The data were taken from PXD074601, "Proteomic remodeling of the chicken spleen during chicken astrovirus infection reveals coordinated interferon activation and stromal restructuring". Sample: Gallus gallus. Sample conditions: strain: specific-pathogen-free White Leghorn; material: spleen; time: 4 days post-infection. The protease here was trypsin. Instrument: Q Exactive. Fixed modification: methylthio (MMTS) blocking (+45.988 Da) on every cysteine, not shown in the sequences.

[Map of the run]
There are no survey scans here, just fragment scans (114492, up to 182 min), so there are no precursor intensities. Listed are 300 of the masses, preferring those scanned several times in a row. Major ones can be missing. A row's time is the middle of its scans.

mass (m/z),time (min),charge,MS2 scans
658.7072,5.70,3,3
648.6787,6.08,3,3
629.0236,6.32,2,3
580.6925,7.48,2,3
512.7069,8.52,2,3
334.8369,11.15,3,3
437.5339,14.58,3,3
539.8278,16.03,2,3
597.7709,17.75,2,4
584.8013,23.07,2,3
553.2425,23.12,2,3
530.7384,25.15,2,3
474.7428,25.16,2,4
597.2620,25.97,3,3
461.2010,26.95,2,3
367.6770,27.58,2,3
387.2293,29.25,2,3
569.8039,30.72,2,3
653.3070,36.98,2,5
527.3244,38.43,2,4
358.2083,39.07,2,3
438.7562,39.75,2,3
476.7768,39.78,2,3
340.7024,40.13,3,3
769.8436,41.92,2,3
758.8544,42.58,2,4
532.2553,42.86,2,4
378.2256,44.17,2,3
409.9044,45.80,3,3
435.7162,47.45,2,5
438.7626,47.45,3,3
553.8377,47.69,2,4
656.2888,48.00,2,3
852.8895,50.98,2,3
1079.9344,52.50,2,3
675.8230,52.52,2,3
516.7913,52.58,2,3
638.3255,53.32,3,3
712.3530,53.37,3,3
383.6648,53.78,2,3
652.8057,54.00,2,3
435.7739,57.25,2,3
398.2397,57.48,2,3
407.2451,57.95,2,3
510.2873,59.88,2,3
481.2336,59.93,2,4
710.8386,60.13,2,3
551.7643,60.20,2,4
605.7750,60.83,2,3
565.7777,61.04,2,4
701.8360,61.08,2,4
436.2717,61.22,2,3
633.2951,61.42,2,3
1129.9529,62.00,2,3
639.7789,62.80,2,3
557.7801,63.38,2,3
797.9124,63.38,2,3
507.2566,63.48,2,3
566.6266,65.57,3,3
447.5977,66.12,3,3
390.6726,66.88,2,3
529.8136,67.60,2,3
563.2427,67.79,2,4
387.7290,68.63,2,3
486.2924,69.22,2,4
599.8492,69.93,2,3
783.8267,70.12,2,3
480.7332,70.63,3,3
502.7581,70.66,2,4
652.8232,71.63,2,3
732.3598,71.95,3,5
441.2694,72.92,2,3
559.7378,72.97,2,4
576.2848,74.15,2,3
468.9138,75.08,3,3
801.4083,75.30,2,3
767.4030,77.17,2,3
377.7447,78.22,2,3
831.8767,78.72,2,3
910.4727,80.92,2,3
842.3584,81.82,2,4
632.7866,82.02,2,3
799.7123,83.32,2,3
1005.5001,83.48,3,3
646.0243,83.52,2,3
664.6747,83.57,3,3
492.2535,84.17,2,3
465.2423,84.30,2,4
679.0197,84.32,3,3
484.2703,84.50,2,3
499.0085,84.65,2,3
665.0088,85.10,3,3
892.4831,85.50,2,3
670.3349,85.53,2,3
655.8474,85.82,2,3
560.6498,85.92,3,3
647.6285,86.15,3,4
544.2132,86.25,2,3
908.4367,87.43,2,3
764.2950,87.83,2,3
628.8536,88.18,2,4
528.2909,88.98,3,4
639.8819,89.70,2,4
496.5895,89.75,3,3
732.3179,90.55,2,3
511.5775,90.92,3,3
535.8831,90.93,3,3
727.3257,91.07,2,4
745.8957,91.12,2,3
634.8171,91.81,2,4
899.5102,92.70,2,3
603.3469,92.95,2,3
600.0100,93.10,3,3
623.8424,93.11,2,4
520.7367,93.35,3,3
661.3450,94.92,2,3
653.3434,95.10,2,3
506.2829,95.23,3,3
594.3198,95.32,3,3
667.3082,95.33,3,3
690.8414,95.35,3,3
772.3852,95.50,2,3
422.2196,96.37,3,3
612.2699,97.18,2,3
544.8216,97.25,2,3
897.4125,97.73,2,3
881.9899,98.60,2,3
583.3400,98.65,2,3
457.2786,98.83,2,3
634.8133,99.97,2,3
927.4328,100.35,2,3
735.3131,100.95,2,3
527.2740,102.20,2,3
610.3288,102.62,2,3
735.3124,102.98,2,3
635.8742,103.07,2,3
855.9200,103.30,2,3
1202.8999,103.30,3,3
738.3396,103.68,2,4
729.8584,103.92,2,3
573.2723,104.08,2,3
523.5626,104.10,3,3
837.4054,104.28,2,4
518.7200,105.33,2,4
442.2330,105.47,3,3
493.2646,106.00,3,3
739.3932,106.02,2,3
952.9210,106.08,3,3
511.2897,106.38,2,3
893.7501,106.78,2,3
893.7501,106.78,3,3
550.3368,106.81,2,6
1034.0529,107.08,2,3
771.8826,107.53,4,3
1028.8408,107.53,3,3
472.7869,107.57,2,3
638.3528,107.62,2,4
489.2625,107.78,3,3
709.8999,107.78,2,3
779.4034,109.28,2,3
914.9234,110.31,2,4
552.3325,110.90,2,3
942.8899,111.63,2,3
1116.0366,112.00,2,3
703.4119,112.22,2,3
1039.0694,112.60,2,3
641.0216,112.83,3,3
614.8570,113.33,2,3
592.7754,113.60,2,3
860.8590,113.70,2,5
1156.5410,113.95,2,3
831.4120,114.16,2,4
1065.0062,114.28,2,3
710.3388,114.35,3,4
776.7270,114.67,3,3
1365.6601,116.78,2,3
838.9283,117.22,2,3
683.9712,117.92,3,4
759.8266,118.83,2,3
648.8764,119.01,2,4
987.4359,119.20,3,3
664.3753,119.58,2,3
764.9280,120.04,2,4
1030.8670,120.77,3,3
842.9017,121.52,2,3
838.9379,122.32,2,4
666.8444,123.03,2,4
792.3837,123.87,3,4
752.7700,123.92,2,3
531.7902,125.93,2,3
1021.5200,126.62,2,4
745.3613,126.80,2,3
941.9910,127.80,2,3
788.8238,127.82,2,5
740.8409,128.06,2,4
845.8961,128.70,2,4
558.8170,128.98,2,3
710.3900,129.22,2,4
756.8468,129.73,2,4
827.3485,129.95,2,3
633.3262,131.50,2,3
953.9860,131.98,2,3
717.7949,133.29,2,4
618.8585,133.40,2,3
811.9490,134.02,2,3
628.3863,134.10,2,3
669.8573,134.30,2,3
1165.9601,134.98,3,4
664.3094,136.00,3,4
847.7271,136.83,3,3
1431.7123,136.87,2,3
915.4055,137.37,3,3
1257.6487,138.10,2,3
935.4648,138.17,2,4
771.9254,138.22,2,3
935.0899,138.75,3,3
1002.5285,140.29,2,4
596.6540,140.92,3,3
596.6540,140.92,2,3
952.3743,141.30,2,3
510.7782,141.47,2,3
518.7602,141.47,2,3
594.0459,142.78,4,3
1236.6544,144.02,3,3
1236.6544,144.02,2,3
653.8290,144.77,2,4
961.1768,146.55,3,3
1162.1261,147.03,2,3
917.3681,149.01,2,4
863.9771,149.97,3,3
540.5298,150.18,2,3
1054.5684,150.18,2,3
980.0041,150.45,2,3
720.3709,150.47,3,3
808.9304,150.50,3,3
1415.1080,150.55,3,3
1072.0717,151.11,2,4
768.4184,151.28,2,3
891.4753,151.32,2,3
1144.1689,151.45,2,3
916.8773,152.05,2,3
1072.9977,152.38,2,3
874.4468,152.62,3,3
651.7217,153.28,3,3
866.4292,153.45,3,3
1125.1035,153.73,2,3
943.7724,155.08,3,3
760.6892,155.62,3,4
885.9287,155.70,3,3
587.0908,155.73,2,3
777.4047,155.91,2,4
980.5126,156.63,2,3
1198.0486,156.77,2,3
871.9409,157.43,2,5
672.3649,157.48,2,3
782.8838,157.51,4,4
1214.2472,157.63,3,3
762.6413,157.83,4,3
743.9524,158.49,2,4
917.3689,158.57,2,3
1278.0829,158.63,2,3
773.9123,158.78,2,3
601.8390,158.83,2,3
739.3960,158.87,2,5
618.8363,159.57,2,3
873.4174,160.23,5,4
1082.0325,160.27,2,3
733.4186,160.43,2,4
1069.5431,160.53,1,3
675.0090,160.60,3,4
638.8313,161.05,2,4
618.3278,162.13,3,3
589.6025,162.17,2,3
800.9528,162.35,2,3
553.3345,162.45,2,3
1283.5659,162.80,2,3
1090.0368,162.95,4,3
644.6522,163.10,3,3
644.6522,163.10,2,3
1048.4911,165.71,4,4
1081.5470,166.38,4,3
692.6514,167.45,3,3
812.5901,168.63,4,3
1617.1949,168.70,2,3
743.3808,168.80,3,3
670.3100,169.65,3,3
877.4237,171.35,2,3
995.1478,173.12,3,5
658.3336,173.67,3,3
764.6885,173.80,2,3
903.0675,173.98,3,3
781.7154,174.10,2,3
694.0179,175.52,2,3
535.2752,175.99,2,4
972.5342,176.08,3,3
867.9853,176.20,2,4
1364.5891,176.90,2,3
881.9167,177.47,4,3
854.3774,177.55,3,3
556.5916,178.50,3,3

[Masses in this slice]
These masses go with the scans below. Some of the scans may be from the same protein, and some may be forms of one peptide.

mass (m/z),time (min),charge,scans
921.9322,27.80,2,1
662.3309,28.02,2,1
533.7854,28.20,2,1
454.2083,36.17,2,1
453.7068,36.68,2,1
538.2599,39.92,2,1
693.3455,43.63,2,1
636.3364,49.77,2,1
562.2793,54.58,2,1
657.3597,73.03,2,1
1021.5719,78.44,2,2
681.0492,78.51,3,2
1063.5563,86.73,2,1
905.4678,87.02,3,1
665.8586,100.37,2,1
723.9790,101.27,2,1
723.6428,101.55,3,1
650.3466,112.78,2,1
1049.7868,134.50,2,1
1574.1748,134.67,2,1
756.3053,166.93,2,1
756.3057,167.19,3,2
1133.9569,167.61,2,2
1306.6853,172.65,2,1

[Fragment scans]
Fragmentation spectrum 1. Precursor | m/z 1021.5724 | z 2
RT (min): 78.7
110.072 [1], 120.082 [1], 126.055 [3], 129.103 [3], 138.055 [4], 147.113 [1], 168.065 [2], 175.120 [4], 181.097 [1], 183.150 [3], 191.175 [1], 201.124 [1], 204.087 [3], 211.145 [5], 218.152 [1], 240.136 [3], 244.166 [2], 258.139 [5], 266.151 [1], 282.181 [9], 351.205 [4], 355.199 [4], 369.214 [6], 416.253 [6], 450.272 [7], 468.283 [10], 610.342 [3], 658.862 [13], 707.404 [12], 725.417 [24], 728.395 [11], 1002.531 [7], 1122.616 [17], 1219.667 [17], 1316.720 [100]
Candidate: KEPLASVPPPPSLPSQPTAK via the M+1 peak
Conf.: 0.90
Annotation: 129.10 is y1-H2O+, 147.11 is y1+, 183.15 is internal PL-CO, 201.12 is y2-NH3+, 211.15 is internal PL, 218.15 is y2+, 240.14 is b2-H2O+, 282.18 is internal PLA, 355.20 is b3+, 369.21 is internal PLAS, 416.25 is y4+, 450.27 is b4-H2O+, 468.28 is b4+, 610.34 is y12++, 658.86 is y13++, 707.40 is b7-H2O+, 725.42 is b7+, 728.40 is y7+, 1122.62 is y11+, 1219.67 is y12+, 1316.72 is y13+

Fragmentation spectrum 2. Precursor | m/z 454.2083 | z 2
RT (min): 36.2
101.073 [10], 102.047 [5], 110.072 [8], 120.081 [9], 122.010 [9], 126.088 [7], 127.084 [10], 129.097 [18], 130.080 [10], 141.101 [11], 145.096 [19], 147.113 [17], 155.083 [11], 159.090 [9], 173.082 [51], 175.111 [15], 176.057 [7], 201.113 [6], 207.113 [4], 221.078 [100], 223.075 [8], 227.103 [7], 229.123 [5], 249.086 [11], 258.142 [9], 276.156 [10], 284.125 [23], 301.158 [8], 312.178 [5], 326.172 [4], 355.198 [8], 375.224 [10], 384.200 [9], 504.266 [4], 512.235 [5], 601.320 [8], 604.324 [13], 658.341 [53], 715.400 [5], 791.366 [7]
Candidate: CVGPLDEK via the M+1 peak
Conf.: 0.99
Annotation: 122.01 is a1+, 147.11 is y1+, 221.08 is a2+, 258.14 is y2-H2O+, 276.16 is y2+, 326.17 is internal PLD, 504.27 is y4+, 601.32 is y5+, 658.34 is y6+

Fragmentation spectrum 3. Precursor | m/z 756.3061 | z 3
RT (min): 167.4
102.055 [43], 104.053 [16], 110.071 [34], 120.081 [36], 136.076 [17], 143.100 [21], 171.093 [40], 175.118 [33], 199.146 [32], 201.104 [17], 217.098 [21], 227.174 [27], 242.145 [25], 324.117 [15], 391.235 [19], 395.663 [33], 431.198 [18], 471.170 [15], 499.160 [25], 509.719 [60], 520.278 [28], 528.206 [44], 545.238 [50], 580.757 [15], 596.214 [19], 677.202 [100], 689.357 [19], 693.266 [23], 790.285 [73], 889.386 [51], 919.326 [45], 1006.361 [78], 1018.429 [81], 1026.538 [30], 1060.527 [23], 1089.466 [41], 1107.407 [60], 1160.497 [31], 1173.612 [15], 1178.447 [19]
Candidate: DMDHPPPVEAATSELCGFCR
Conf.: 0.99
Annotation: 102.06 is imm(E), 104.05 is imm(M), 110.07 is imm(H), 120.08 is imm(F), 175.12 is y1+, 324.12 is y2+, 391.24 is internal PPPV, 395.66 is b7++, 499.16 is b4+, 509.72 is b9++, 520.28 is internal PPPVE, 528.21 is y4+, 545.24 is b10++, 580.76 is b11++, 596.21 is b5+, 677.20 is y5+, 693.27 is b6+, 790.29 is y6+, 889.39 is b8+, 919.33 is y7+, 1006.36 is y8+, 1018.43 is b9+, 1089.47 is b10+, 1107.41 is y9+, 1160.50 is b11+, 1178.45 is y10+

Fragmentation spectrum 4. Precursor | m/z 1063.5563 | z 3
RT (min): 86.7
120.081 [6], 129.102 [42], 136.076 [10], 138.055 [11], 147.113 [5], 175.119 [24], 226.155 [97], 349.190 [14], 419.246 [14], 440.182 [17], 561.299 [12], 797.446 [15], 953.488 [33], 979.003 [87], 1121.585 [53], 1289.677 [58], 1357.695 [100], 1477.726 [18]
Candidate: FTPKPSGTLSSKPPGLDSTPAPAPWAAPQQR via the M+1 peak
Conf.: 0.60
Annotation: 120.08 is imm(F), 175.12 is y1+, 226.16 is internal PK, 349.19 is b7-H2O++, 561.30 is y10++, 953.49 is y8+, 979.00 is y19++, 1121.59 is y10+, 1289.68 is y12+, 1357.70 is y27++

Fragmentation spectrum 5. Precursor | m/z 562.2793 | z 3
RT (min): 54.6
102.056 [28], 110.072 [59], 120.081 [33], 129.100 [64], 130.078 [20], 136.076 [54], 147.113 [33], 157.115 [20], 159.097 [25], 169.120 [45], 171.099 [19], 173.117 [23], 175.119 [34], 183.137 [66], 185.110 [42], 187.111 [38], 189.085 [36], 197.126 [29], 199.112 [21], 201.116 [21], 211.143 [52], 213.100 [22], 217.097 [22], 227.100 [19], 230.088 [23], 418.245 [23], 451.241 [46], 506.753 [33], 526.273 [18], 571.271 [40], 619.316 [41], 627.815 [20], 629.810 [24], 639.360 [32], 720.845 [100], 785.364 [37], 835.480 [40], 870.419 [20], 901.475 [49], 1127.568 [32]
Candidate: SEPIMPEPGKDETVR
Conf.: 0.90
Annotation: 102.06 is imm(E), 175.12 is y1+, 189.09 is a2+, 451.24 is y8++, 506.75 is y9-H2O++, 629.81 is y11++, 901.48 is y8+, 1127.57 is y10+

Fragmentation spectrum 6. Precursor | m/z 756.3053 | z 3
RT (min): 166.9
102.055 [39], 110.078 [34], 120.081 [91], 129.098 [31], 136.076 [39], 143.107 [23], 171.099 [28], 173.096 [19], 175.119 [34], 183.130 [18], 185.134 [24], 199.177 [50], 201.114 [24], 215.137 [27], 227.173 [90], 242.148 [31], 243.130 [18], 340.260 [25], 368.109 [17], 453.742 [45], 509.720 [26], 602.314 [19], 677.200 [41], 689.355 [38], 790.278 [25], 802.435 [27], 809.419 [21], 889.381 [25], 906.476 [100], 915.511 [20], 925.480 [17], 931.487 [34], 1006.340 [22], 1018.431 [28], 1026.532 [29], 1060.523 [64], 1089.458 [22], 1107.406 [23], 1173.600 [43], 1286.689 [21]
The same precursor as scan 3. The peaks in common include that scan's b8+, b9+, b9++, b10+, y1+, y5+, y6+ and y9+.
Candidate: DMDHPPPVEAATSELCGFCR
Conf.: 0.90
Annotation: 102.06 is imm(E), 120.08 is imm(F), 175.12 is y1+, 509.72 is b9++, 677.20 is y5+, 790.28 is y6+, 889.38 is b8+, 1018.43 is b9+, 1089.46 is b10+, 1107.41 is y9+

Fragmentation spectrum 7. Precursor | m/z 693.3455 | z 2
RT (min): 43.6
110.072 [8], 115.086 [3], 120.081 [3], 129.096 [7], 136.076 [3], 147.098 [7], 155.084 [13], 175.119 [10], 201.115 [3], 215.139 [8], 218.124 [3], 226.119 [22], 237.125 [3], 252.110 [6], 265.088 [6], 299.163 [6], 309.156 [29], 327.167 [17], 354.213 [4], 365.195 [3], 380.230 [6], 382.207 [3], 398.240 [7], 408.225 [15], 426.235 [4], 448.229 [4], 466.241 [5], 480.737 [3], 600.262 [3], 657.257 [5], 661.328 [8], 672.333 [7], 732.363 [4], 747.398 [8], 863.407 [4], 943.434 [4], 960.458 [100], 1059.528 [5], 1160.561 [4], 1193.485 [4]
Candidate: PGATVPMAPSNSTR
Conf.: 0.99
Annotation: 155.08 is b2+, 175.12 is y1+, 226.12 is b3+, 309.16 is b4-H2O+, 327.17 is b4+, 398.24 is a5+, 408.23 is b5-H2O+, 426.24 is b5+, 480.74 is y9++, 661.33 is y6+, 732.36 is y7+, 863.41 is y8+, 943.43 is y9-NH3+, 960.46 is y9+, 1059.53 is y10+

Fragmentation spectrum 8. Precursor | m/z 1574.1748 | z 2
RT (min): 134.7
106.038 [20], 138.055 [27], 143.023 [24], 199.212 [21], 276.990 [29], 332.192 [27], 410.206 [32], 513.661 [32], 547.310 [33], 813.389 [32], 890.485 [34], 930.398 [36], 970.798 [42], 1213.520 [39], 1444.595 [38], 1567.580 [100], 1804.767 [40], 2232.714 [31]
Candidate: QLQGQQFYNVDEKPFCEDCYAGTLEK via the M+2 peak
Conf.: 0.55
Annotation: 410.21 is b4-NH3+, 547.31 is y5+, 813.39 is b7-NH3+, 930.40 is y8+, 1567.58 is y13+

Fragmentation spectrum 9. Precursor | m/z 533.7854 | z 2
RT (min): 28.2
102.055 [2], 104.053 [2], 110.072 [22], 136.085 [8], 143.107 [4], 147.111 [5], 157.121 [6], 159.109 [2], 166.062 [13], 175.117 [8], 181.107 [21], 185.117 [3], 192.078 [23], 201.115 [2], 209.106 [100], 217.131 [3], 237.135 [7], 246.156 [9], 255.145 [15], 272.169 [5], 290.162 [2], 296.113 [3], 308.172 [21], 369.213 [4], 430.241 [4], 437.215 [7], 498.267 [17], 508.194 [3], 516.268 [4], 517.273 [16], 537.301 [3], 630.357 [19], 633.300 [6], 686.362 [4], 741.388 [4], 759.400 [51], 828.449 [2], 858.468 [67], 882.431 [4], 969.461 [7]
Candidate: AHVEISSAPR
Conf.: 0.99
Annotation: 102.06 is imm(E), 110.07 is imm(H), 175.12 is y1+, 181.11 is a2+, 209.11 is b2+, 237.14 is internal HV, 255.15 is y2-NH3+, 272.17 is y2+, 290.16 is b3-H2O+, 308.17 is b3+, 430.24 is y4+, 437.22 is b4+, 498.27 is y9++, 517.27 is y5+, 630.36 is y6+, 741.39 is y7-H2O+, 759.40 is y7+, 858.47 is y8+

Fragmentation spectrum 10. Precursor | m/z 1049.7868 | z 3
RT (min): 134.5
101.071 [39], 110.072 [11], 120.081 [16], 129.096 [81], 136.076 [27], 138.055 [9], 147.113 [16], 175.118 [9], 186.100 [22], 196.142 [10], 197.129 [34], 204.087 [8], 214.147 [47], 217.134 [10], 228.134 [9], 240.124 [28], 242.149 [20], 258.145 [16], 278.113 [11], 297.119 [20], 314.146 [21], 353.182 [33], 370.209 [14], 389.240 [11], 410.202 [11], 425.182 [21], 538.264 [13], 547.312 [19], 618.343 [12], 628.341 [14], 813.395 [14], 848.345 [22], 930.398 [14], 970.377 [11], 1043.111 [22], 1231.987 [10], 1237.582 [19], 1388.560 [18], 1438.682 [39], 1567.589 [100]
Candidate: QLQGQQFYNVDEKPFCEDCYAGTLEK via the M+2 peak
Conf.: 0.90
Annotation: 101.07 is a1+, 120.08 is imm(F), 136.08 is imm(Y), 147.11 is y1+, 242.15 is b2+, 258.15 is y2-H2O+, 278.11 is internal YN, 314.15 is internal QGQ, 353.18 is b3-NH3+, 370.21 is b3+, 389.24 is y3+, 410.20 is b4-NH3+, 425.18 is internal FYN, 538.26 is b5-NH3+, 547.31 is y5+, 618.34 is y6+, 813.40 is b7-NH3+, 848.35 is y14++, 930.40 is y8+, 970.38 is y16++, 1043.11 is precursor-H2O+++, 1231.99 is y20++, 1388.56 is y23++, 1567.59 is y13+

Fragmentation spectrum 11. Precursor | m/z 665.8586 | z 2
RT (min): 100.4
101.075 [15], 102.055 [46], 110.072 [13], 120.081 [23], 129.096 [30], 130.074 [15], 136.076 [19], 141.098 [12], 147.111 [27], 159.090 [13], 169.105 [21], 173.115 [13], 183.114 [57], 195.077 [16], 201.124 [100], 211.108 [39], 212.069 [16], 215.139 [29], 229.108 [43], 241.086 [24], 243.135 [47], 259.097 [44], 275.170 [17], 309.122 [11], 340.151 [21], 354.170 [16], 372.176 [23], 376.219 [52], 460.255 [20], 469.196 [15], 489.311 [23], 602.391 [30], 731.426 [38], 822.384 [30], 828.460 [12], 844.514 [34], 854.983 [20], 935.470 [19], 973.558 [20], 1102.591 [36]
Candidate: EVEELELLTQK
Conf.: 0.99
Annotation: 102.06 is a1+, 147.11 is y1+, 201.12 is a2+, 211.11 is b2-H2O+, 215.14 is internal LT, 243.14 is internal EL, 275.17 is y2+, 340.15 is b3-H2O+, 372.18 is internal EEL, 376.22 is y3+, 469.20 is b4-H2O+, 489.31 is y4+, 602.39 is y5+, 731.43 is y6+, 844.51 is y7+, 973.56 is y8+, 1102.59 is y9+

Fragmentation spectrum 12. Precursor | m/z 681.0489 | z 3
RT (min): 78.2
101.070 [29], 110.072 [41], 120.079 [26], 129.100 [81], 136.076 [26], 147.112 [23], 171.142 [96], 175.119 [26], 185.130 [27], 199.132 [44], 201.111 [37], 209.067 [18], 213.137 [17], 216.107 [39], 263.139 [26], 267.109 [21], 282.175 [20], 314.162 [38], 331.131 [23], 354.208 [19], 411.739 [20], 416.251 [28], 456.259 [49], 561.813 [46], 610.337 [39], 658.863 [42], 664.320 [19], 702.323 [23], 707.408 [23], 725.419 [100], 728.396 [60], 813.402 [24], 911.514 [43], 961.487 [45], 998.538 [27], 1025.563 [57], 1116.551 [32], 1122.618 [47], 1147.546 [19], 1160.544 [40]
Candidate: KEPLASVPPPPSLPSQPTAK
Conf.: 0.90
Annotation: 101.07 is imm(Q), 147.11 is y1+, 354.21 is b7-H2O++, 411.74 is b8++, 416.25 is y4+, 561.81 is y11++, 610.34 is y12++, 658.86 is y13++, 707.41 is b7-H2O+, 725.42 is b7+, 728.40 is y7+, 1025.56 is y10+, 1122.62 is y11+

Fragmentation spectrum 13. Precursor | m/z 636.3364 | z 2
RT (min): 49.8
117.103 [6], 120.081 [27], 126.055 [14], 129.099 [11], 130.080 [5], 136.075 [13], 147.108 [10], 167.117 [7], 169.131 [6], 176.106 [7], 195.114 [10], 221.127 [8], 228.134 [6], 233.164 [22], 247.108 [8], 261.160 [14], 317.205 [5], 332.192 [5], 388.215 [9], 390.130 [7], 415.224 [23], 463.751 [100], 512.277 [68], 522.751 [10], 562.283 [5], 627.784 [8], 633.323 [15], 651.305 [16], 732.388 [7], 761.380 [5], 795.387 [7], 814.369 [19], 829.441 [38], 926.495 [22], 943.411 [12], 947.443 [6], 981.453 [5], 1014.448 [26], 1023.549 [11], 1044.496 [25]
Candidate: FTPPPVASSPGSK
Conf.: 0.99
Annotation: 120.08 is imm(F), 167.12 is internal PP-CO, 195.11 is internal PP, 221.13 is a2+, 388.22 is y4+, 415.22 is y9++, 463.75 is y10++, 512.28 is y11++, 562.28 is y6+, 633.32 is y7+, 732.39 is y8+, 829.44 is y9+, 926.50 is y10+, 1023.55 is y11+

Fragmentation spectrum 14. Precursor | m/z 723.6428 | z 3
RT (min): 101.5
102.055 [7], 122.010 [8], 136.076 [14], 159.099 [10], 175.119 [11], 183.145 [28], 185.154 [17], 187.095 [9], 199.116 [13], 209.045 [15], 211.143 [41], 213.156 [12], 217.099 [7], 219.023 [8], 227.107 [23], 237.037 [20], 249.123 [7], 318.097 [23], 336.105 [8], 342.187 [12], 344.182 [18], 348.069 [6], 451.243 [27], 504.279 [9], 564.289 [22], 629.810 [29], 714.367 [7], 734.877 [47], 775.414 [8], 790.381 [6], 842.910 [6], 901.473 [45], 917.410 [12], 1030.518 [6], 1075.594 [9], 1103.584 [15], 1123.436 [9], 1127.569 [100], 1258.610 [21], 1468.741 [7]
Against scan 5, the neutral mass is about 484.09 Da heavier. Shared peaks include that scan's y1+, y8+, y8++, y10+ and y11++.
Candidate: CSVCSEPIMPEPGKDETVR
Conf.: 0.99
Annotation: 102.06 is imm(E), 122.01 is a1+, 175.12 is y1+, 209.05 is a2+, 211.14 is internal PI, 219.02 is b2-H2O+, 237.04 is b2+, 318.10 is b3-H2O+, 336.11 is b3+, 342.19 is internal PIM, 451.24 is y8++, 504.28 is y4+, 564.29 is y10++, 629.81 is y11++, 734.88 is y13++, 842.91 is y15++, 901.47 is y8+, 917.41 is y16++, 1030.52 is y9+, 1127.57 is y10+, 1258.61 is y11+, 1468.74 is y13+

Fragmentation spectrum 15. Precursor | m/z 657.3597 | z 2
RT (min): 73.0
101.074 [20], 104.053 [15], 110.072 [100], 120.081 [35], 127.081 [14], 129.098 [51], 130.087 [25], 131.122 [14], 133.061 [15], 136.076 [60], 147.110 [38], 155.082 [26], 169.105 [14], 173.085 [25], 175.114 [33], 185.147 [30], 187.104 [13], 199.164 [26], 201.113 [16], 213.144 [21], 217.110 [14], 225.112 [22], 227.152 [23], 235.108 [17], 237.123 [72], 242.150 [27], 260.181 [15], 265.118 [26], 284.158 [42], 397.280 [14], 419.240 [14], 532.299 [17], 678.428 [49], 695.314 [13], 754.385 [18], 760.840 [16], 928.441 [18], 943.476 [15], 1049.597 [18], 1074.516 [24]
Candidate: TYEEIPIAHIK
Conf.: 0.60
Annotation: 110.07 is imm(H), 130.09 is y1-NH3+, 136.08 is imm(Y), 237.12 is a2+, 265.12 is b2+, 419.24 is internal PIAH, 678.43 is y6+, 1049.60 is y9+

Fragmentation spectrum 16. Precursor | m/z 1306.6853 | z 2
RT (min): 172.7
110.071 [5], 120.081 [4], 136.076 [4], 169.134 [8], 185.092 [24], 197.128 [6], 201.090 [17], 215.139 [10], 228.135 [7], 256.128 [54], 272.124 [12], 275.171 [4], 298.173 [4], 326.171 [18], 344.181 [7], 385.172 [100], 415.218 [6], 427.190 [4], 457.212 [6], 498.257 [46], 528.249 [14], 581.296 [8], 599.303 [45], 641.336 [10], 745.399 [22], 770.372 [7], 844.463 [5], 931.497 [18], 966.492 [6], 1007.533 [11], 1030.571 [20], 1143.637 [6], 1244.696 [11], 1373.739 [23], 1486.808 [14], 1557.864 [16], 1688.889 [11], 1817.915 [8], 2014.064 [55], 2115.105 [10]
Candidate: [Acetyl]-AAAELTPVEMAIETIVSVFVSHAGK
Conf.: 0.99
Annotation: 110.07 is imm(H), 120.08 is imm(F), 169.13 is internal PV-CO, 185.09 is b2+, 197.13 is internal PV, 215.14 is internal LT, 228.14 is a3+, 256.13 is b3+, 272.12 is internal AAE, 275.17 is y3+, 298.17 is internal TPV, 326.17 is internal PVE, 344.18 is internal ELT, 385.17 is b4+, 415.22 is internal AELT, 457.21 is internal PVEM, 498.26 is b5+, 528.25 is internal PVEMA, 581.30 is b6-H2O+, 599.30 is b6+, 641.34 is internal PVEMAI, 745.40 is y7+, 844.46 is y8+, 931.50 is y9+, 1007.53 is y19++, 1030.57 is y10+, 1143.64 is y11+, 1244.70 is y12+, 1373.74 is y13+, 1486.81 is y14+, 1557.86 is y15+, 1688.89 is y16+, 1817.92 is y17+, 2014.06 is y19+, 2115.11 is y20+

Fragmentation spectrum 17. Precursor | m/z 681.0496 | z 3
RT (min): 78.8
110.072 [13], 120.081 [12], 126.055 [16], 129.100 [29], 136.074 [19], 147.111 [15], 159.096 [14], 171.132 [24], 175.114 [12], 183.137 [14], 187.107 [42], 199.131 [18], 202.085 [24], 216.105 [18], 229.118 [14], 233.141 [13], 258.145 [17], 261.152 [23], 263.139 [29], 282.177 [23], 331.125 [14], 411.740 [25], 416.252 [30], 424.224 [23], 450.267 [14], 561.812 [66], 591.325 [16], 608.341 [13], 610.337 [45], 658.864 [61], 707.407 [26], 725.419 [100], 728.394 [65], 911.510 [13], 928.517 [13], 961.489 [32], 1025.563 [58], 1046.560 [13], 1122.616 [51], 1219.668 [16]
The same precursor as scan 12. Shared peaks include that scan's y1+, y4+, y7+, y10+, y11+, y11++, y12++ and y13++.
Candidate: KEPLASVPPPPSLPSQPTAK
Conf.: 0.90
Annotation: 147.11 is y1+, 187.11 is internal SV, 258.15 is b2+, 411.74 is b8++, 416.25 is y4+, 450.27 is b4-H2O+, 561.81 is y11++, 608.34 is b6-H2O+, 610.34 is y12++, 658.86 is y13++, 707.41 is b7-H2O+, 725.42 is b7+, 728.39 is y7+, 928.52 is y9+, 1025.56 is y10+, 1122.62 is y11+, 1219.67 is y12+

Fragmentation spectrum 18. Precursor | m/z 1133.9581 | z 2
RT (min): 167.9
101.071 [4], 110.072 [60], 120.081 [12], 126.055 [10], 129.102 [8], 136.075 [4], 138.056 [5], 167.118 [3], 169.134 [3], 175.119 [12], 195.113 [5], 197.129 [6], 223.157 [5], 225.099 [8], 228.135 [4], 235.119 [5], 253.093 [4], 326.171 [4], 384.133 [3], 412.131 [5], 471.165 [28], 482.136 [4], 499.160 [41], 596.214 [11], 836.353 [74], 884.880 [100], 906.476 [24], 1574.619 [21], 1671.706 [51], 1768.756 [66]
The same neutral mass as scan 3, at another charge and at about the same time. The peaks in common include that scan's b4+, b5+ and y1+.
Candidate: DMDHPPPVEAATSELCGFCR
Conf.: 0.60
Annotation: 110.07 is imm(H), 120.08 is imm(F), 167.12 is internal PP-CO, 169.13 is internal PV-CO, 175.12 is y1+, 195.11 is internal PP, 197.13 is internal PV, 225.10 is internal DH-CO, 235.12 is internal HP, 253.09 is internal DH, 326.17 is internal PVE, 384.13 is internal MDH, 471.17 is a4+, 499.16 is b4+, 596.21 is b5+, 836.35 is y15++, 884.88 is y16++, 1671.71 is y15+, 1768.76 is y16+

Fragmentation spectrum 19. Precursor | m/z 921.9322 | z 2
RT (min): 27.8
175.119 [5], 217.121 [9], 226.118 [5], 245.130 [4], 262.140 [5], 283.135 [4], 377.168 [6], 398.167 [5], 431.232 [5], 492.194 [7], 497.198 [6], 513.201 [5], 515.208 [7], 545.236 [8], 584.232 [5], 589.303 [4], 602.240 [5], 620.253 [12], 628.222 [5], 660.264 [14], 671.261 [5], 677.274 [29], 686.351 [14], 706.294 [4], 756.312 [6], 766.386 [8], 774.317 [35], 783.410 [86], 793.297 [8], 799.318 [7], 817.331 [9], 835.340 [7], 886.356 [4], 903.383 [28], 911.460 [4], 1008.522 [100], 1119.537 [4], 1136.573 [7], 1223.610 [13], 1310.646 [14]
Candidate: TGGTSESSQPQPPGTGAQR
Conf.: 0.99
Annotation: 175.12 is y1+, 226.12 is internal QP, 431.23 is y4+, 515.21 is b6-H2O+, 589.30 is y6+, 602.24 is b7-H2O+, 620.25 is b7+, 686.35 is y7+, 766.39 is y8-NH3+, 783.41 is y8+, 817.33 is b9-H2O+, 835.34 is b9+, 911.46 is y9+, 1008.52 is y10+, 1119.54 is y11-NH3+, 1136.57 is y11+, 1223.61 is y12+, 1310.65 is y13+

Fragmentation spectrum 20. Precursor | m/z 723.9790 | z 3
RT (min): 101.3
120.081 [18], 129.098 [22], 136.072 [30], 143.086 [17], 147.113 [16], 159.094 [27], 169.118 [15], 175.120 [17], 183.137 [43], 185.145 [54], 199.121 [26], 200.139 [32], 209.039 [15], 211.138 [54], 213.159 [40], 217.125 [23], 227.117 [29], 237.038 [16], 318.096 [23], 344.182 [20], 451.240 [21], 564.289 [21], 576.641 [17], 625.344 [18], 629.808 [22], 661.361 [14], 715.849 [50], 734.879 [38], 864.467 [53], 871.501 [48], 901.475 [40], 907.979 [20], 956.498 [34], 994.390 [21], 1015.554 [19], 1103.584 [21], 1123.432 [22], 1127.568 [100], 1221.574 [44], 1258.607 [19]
Candidate: CSVCSEPIMPEPGKDETVR via the M+1 peak
Conf.: 0.90
Annotation: 175.12 is y1+, 209.04 is a2+, 237.04 is b2+, 318.10 is b3-H2O+, 451.24 is y8++, 564.29 is y10++, 629.81 is y11++, 734.88 is y13++, 901.48 is y8+, 1127.57 is y10+, 1258.61 is y11+

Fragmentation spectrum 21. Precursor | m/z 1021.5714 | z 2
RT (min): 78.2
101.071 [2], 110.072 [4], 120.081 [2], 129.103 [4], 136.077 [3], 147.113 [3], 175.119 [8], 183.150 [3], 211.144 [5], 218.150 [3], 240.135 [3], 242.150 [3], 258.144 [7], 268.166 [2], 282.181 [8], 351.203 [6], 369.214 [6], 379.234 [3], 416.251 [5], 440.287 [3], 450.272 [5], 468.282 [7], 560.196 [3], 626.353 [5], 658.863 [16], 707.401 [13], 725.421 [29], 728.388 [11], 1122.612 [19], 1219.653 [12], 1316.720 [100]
Candidate: KEPLASVPPPPSLPSQPTAK via the M+1 peak
Conf.: 0.99
Annotation: 101.07 is imm(Q), 129.10 is y1-H2O+, 147.11 is y1+, 183.15 is internal PL-CO, 211.14 is internal PL, 218.15 is y2+, 240.14 is b2-H2O+, 258.14 is b2+, 282.18 is internal PLA, 369.21 is internal PLAS, 416.25 is y4+, 440.29 is a4+, 450.27 is b4-H2O+, 468.28 is b4+, 626.35 is b6+, 658.86 is y13++, 707.40 is b7-H2O+, 725.42 is b7+, 728.39 is y7+, 1122.61 is y11+, 1219.65 is y12+, 1316.72 is y13+

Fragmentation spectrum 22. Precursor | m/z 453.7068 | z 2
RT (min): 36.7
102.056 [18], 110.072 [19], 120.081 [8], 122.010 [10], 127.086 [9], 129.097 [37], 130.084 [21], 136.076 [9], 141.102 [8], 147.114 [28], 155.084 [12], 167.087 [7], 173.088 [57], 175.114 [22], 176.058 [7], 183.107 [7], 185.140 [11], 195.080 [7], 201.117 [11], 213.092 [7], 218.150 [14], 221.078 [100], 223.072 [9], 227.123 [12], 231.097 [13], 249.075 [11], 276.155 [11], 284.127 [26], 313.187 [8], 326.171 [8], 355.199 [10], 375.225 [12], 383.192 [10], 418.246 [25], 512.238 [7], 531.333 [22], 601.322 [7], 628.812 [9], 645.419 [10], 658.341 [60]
Candidate: CVGPLDEK
Conf.: 0.95
Annotation: 102.06 is imm(E), 122.01 is a1+, 130.08 is y1-NH3+, 147.11 is y1+, 221.08 is a2+, 249.08 is b2+, 276.16 is y2+, 326.17 is internal PLD, 383.19 is internal GPLD, 601.32 is y5+, 658.34 is y6+

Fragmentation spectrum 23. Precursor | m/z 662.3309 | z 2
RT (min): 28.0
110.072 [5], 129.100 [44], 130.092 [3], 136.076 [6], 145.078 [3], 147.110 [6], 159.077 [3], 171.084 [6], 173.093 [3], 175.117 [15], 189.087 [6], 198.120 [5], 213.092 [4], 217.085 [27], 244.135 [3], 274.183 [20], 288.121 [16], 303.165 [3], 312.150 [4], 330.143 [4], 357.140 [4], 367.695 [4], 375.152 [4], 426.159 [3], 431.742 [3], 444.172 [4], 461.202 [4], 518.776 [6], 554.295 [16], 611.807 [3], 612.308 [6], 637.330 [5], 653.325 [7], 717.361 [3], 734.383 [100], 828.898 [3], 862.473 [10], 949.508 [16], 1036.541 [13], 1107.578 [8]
Candidate: TDASSKPYAEVR
Conf.: 0.99
Annotation: 136.08 is imm(Y), 159.08 is internal AS, 175.12 is y1+, 189.09 is a2+, 217.09 is b2+, 274.18 is y2+, 288.12 is b3+, 303.17 is internal SSK, 357.14 is b4-H2O+, 367.70 is y6++, 375.15 is b4+, 431.74 is y7++, 444.17 is b5-H2O+, 461.20 is internal PYAE, 518.78 is y9++, 554.30 is y10++, 611.81 is y11++, 637.33 is y5+, 653.33 is precursor-H2O++, 717.36 is y6-NH3+, 734.38 is y6+, 862.47 is y7+, 949.51 is y8+, 1036.54 is y9+, 1107.58 is y10+

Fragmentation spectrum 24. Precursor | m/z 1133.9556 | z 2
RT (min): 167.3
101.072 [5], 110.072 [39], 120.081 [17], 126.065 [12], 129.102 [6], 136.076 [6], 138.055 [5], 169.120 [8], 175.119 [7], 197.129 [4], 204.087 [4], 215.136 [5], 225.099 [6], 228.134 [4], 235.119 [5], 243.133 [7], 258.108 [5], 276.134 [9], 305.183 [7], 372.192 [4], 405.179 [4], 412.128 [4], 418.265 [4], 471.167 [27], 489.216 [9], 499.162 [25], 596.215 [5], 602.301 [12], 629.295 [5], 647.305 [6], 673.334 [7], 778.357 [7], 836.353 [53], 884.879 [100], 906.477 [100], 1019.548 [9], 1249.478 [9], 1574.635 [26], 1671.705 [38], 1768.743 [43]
The same neutral mass as scan 3, in a different charge state and at about the same time. Recurring here: that scan's b4+, b5+ and y1+.
Candidate: DMDHPPPVEAATSELCGFCR
Conf.: 0.90
Annotation: 110.07 is imm(H), 120.08 is imm(F), 175.12 is y1+, 197.13 is internal PV, 235.12 is internal HP, 471.17 is a4+, 499.16 is b4+, 596.22 is b5+, 836.35 is y15++, 884.88 is y16++, 1249.48 is y11+, 1574.64 is y14+, 1671.71 is y15+, 1768.74 is y16+
Likely interfering peptide: ELFQEMNIELIPPYMIASK (2+, m/z 1133.58): 243.13 is b2+, 305.18 is y3+, 418.27 is y4+, 647.31 is b5+, 906.48 is y8+

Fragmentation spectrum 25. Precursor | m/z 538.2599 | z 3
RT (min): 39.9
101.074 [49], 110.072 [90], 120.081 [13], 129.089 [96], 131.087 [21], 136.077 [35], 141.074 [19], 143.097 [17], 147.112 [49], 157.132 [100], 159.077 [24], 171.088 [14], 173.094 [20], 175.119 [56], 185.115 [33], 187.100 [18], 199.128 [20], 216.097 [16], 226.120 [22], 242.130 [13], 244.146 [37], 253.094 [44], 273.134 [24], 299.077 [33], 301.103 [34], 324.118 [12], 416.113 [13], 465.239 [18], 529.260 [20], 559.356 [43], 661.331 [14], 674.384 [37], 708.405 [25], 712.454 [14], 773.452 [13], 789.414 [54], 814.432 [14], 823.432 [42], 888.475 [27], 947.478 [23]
Candidate: none found

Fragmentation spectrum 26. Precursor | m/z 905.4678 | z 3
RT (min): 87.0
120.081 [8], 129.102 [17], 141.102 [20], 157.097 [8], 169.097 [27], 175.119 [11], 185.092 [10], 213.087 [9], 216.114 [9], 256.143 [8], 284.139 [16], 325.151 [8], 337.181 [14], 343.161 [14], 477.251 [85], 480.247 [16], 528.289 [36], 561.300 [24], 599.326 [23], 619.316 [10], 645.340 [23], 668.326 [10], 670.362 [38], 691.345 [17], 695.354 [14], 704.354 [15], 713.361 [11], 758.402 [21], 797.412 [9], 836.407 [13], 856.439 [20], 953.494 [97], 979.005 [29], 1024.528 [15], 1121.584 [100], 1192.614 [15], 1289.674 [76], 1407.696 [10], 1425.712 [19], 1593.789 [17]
Candidate: PSGTLSSKPPGLDSTPAPAPWAAPQQR
Conf.: 0.99
Annotation: 141.10 is internal PA-CO, 157.10 is a2+, 169.10 is internal PA, 175.12 is y1+, 185.09 is b2+, 256.14 is internal PW-CO, 284.14 is internal PW, 325.15 is b4-H2O+, 343.16 is b4+, 477.25 is y8++, 480.25 is internal PPGLD, 528.29 is y4+, 561.30 is y10++, 599.33 is y5+, 619.32 is b13++, 645.34 is y12++, 670.36 is y6+, 704.35 is b15-H2O++, 713.36 is b15++, 758.40 is b8+, 797.41 is b17++, 856.44 is y7+, 953.49 is y8+, 979.01 is y19++, 1024.53 is y9+, 1121.58 is y10+, 1192.61 is y11+, 1289.67 is y12+, 1407.70 is b15-H2O+, 1425.71 is b15+, 1593.79 is b17+

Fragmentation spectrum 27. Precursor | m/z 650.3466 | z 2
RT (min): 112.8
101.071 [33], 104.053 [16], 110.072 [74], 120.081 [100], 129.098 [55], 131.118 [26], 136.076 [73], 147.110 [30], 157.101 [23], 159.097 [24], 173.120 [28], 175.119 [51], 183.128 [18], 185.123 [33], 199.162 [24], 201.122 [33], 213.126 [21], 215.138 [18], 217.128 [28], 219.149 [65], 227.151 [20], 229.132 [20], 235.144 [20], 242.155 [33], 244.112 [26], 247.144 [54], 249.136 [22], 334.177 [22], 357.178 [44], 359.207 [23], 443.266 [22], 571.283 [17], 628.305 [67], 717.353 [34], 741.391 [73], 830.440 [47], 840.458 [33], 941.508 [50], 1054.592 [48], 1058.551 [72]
Candidate: LQDIINALEDR
Conf.: 0.99
Annotation: 101.07 is imm(Q), 175.12 is y1+, 357.18 is b3+, 717.35 is y6+, 830.44 is y7+, 1058.55 is y9+

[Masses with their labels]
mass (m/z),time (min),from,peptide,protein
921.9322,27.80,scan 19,TGGTSESSQPQPPGTGAQR,ZYX
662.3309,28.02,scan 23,TDASSKPYAEVR,PPIG
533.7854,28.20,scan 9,AHVEISSAPR,ZYX
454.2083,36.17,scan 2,CVGPLDEK via the M+1 peak,S100A14
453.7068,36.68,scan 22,CVGPLDEK,S100A14
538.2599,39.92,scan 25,unlabelled,-
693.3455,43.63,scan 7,PGATVPMAPSNSTR,ZYX
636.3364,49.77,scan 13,FTPPPVASSPGSK,ZYX
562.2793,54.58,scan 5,SEPIMPEPGKDETVR,ZYX
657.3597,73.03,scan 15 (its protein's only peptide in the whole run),TYEEIPIAHIK (uncertain),"MRPS11, if the peptide is right (rests on one peptide)"
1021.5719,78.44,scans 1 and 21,KEPLASVPPPPSLPSQPTAK via the M+1 peak,ZYX
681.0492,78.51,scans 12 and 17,KEPLASVPPPPSLPSQPTAK,ZYX
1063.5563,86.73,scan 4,FTPKPSGTLSSKPPGLDSTPAPAPWAAPQQR via the M+1 peak (uncertain),"ZYX, if the peptide is right"
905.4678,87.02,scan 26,PSGTLSSKPPGLDSTPAPAPWAAPQQR,ZYX
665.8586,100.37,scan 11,EVEELELLTQK,ZYX
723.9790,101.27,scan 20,CSVCSEPIMPEPGKDETVR via the M+1 peak,ZYX
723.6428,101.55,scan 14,CSVCSEPIMPEPGKDETVR,ZYX
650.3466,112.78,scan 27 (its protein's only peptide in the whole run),LQDIINALEDR,ITPR3 (rests on one peptide)
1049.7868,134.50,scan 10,QLQGQQFYNVDEKPFCEDCYAGTLEK via the M+2 peak,ZYX
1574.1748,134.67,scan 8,QLQGQQFYNVDEKPFCEDCYAGTLEK via the M+2 peak (uncertain),"ZYX, if the peptide is right"
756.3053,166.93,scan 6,DMDHPPPVEAATSELCGFCR,ZYX
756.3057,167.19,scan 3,DMDHPPPVEAATSELCGFCR,ZYX
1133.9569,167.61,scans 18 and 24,DMDHPPPVEAATSELCGFCR,ZYX
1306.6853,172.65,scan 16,[Acetyl]-AAAELTPVEMAIETIVSVFVSHAGK,S100A14

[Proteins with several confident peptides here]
- Scans 1, 3, 5, 6, 7, 9, 10, 11, 12, 13, 14, 17, 19, 20, 21, 24 and 26: 11 peptides of Zyxin (ZYX, Q04584). These scans cover residues 46-64, 156-165, 179-252, 323-333, 337-356, 386-411 and 472-490 of its 542 residues. Scans 4, 8 and 18 may belong here too.
- Scans 2, 16 and 22: 2 peptides of S100 calcium binding protein A14 (S100A14, A0A8V1A8M3). These scans cover residues 73-97 and 229-236 of its 267 residues.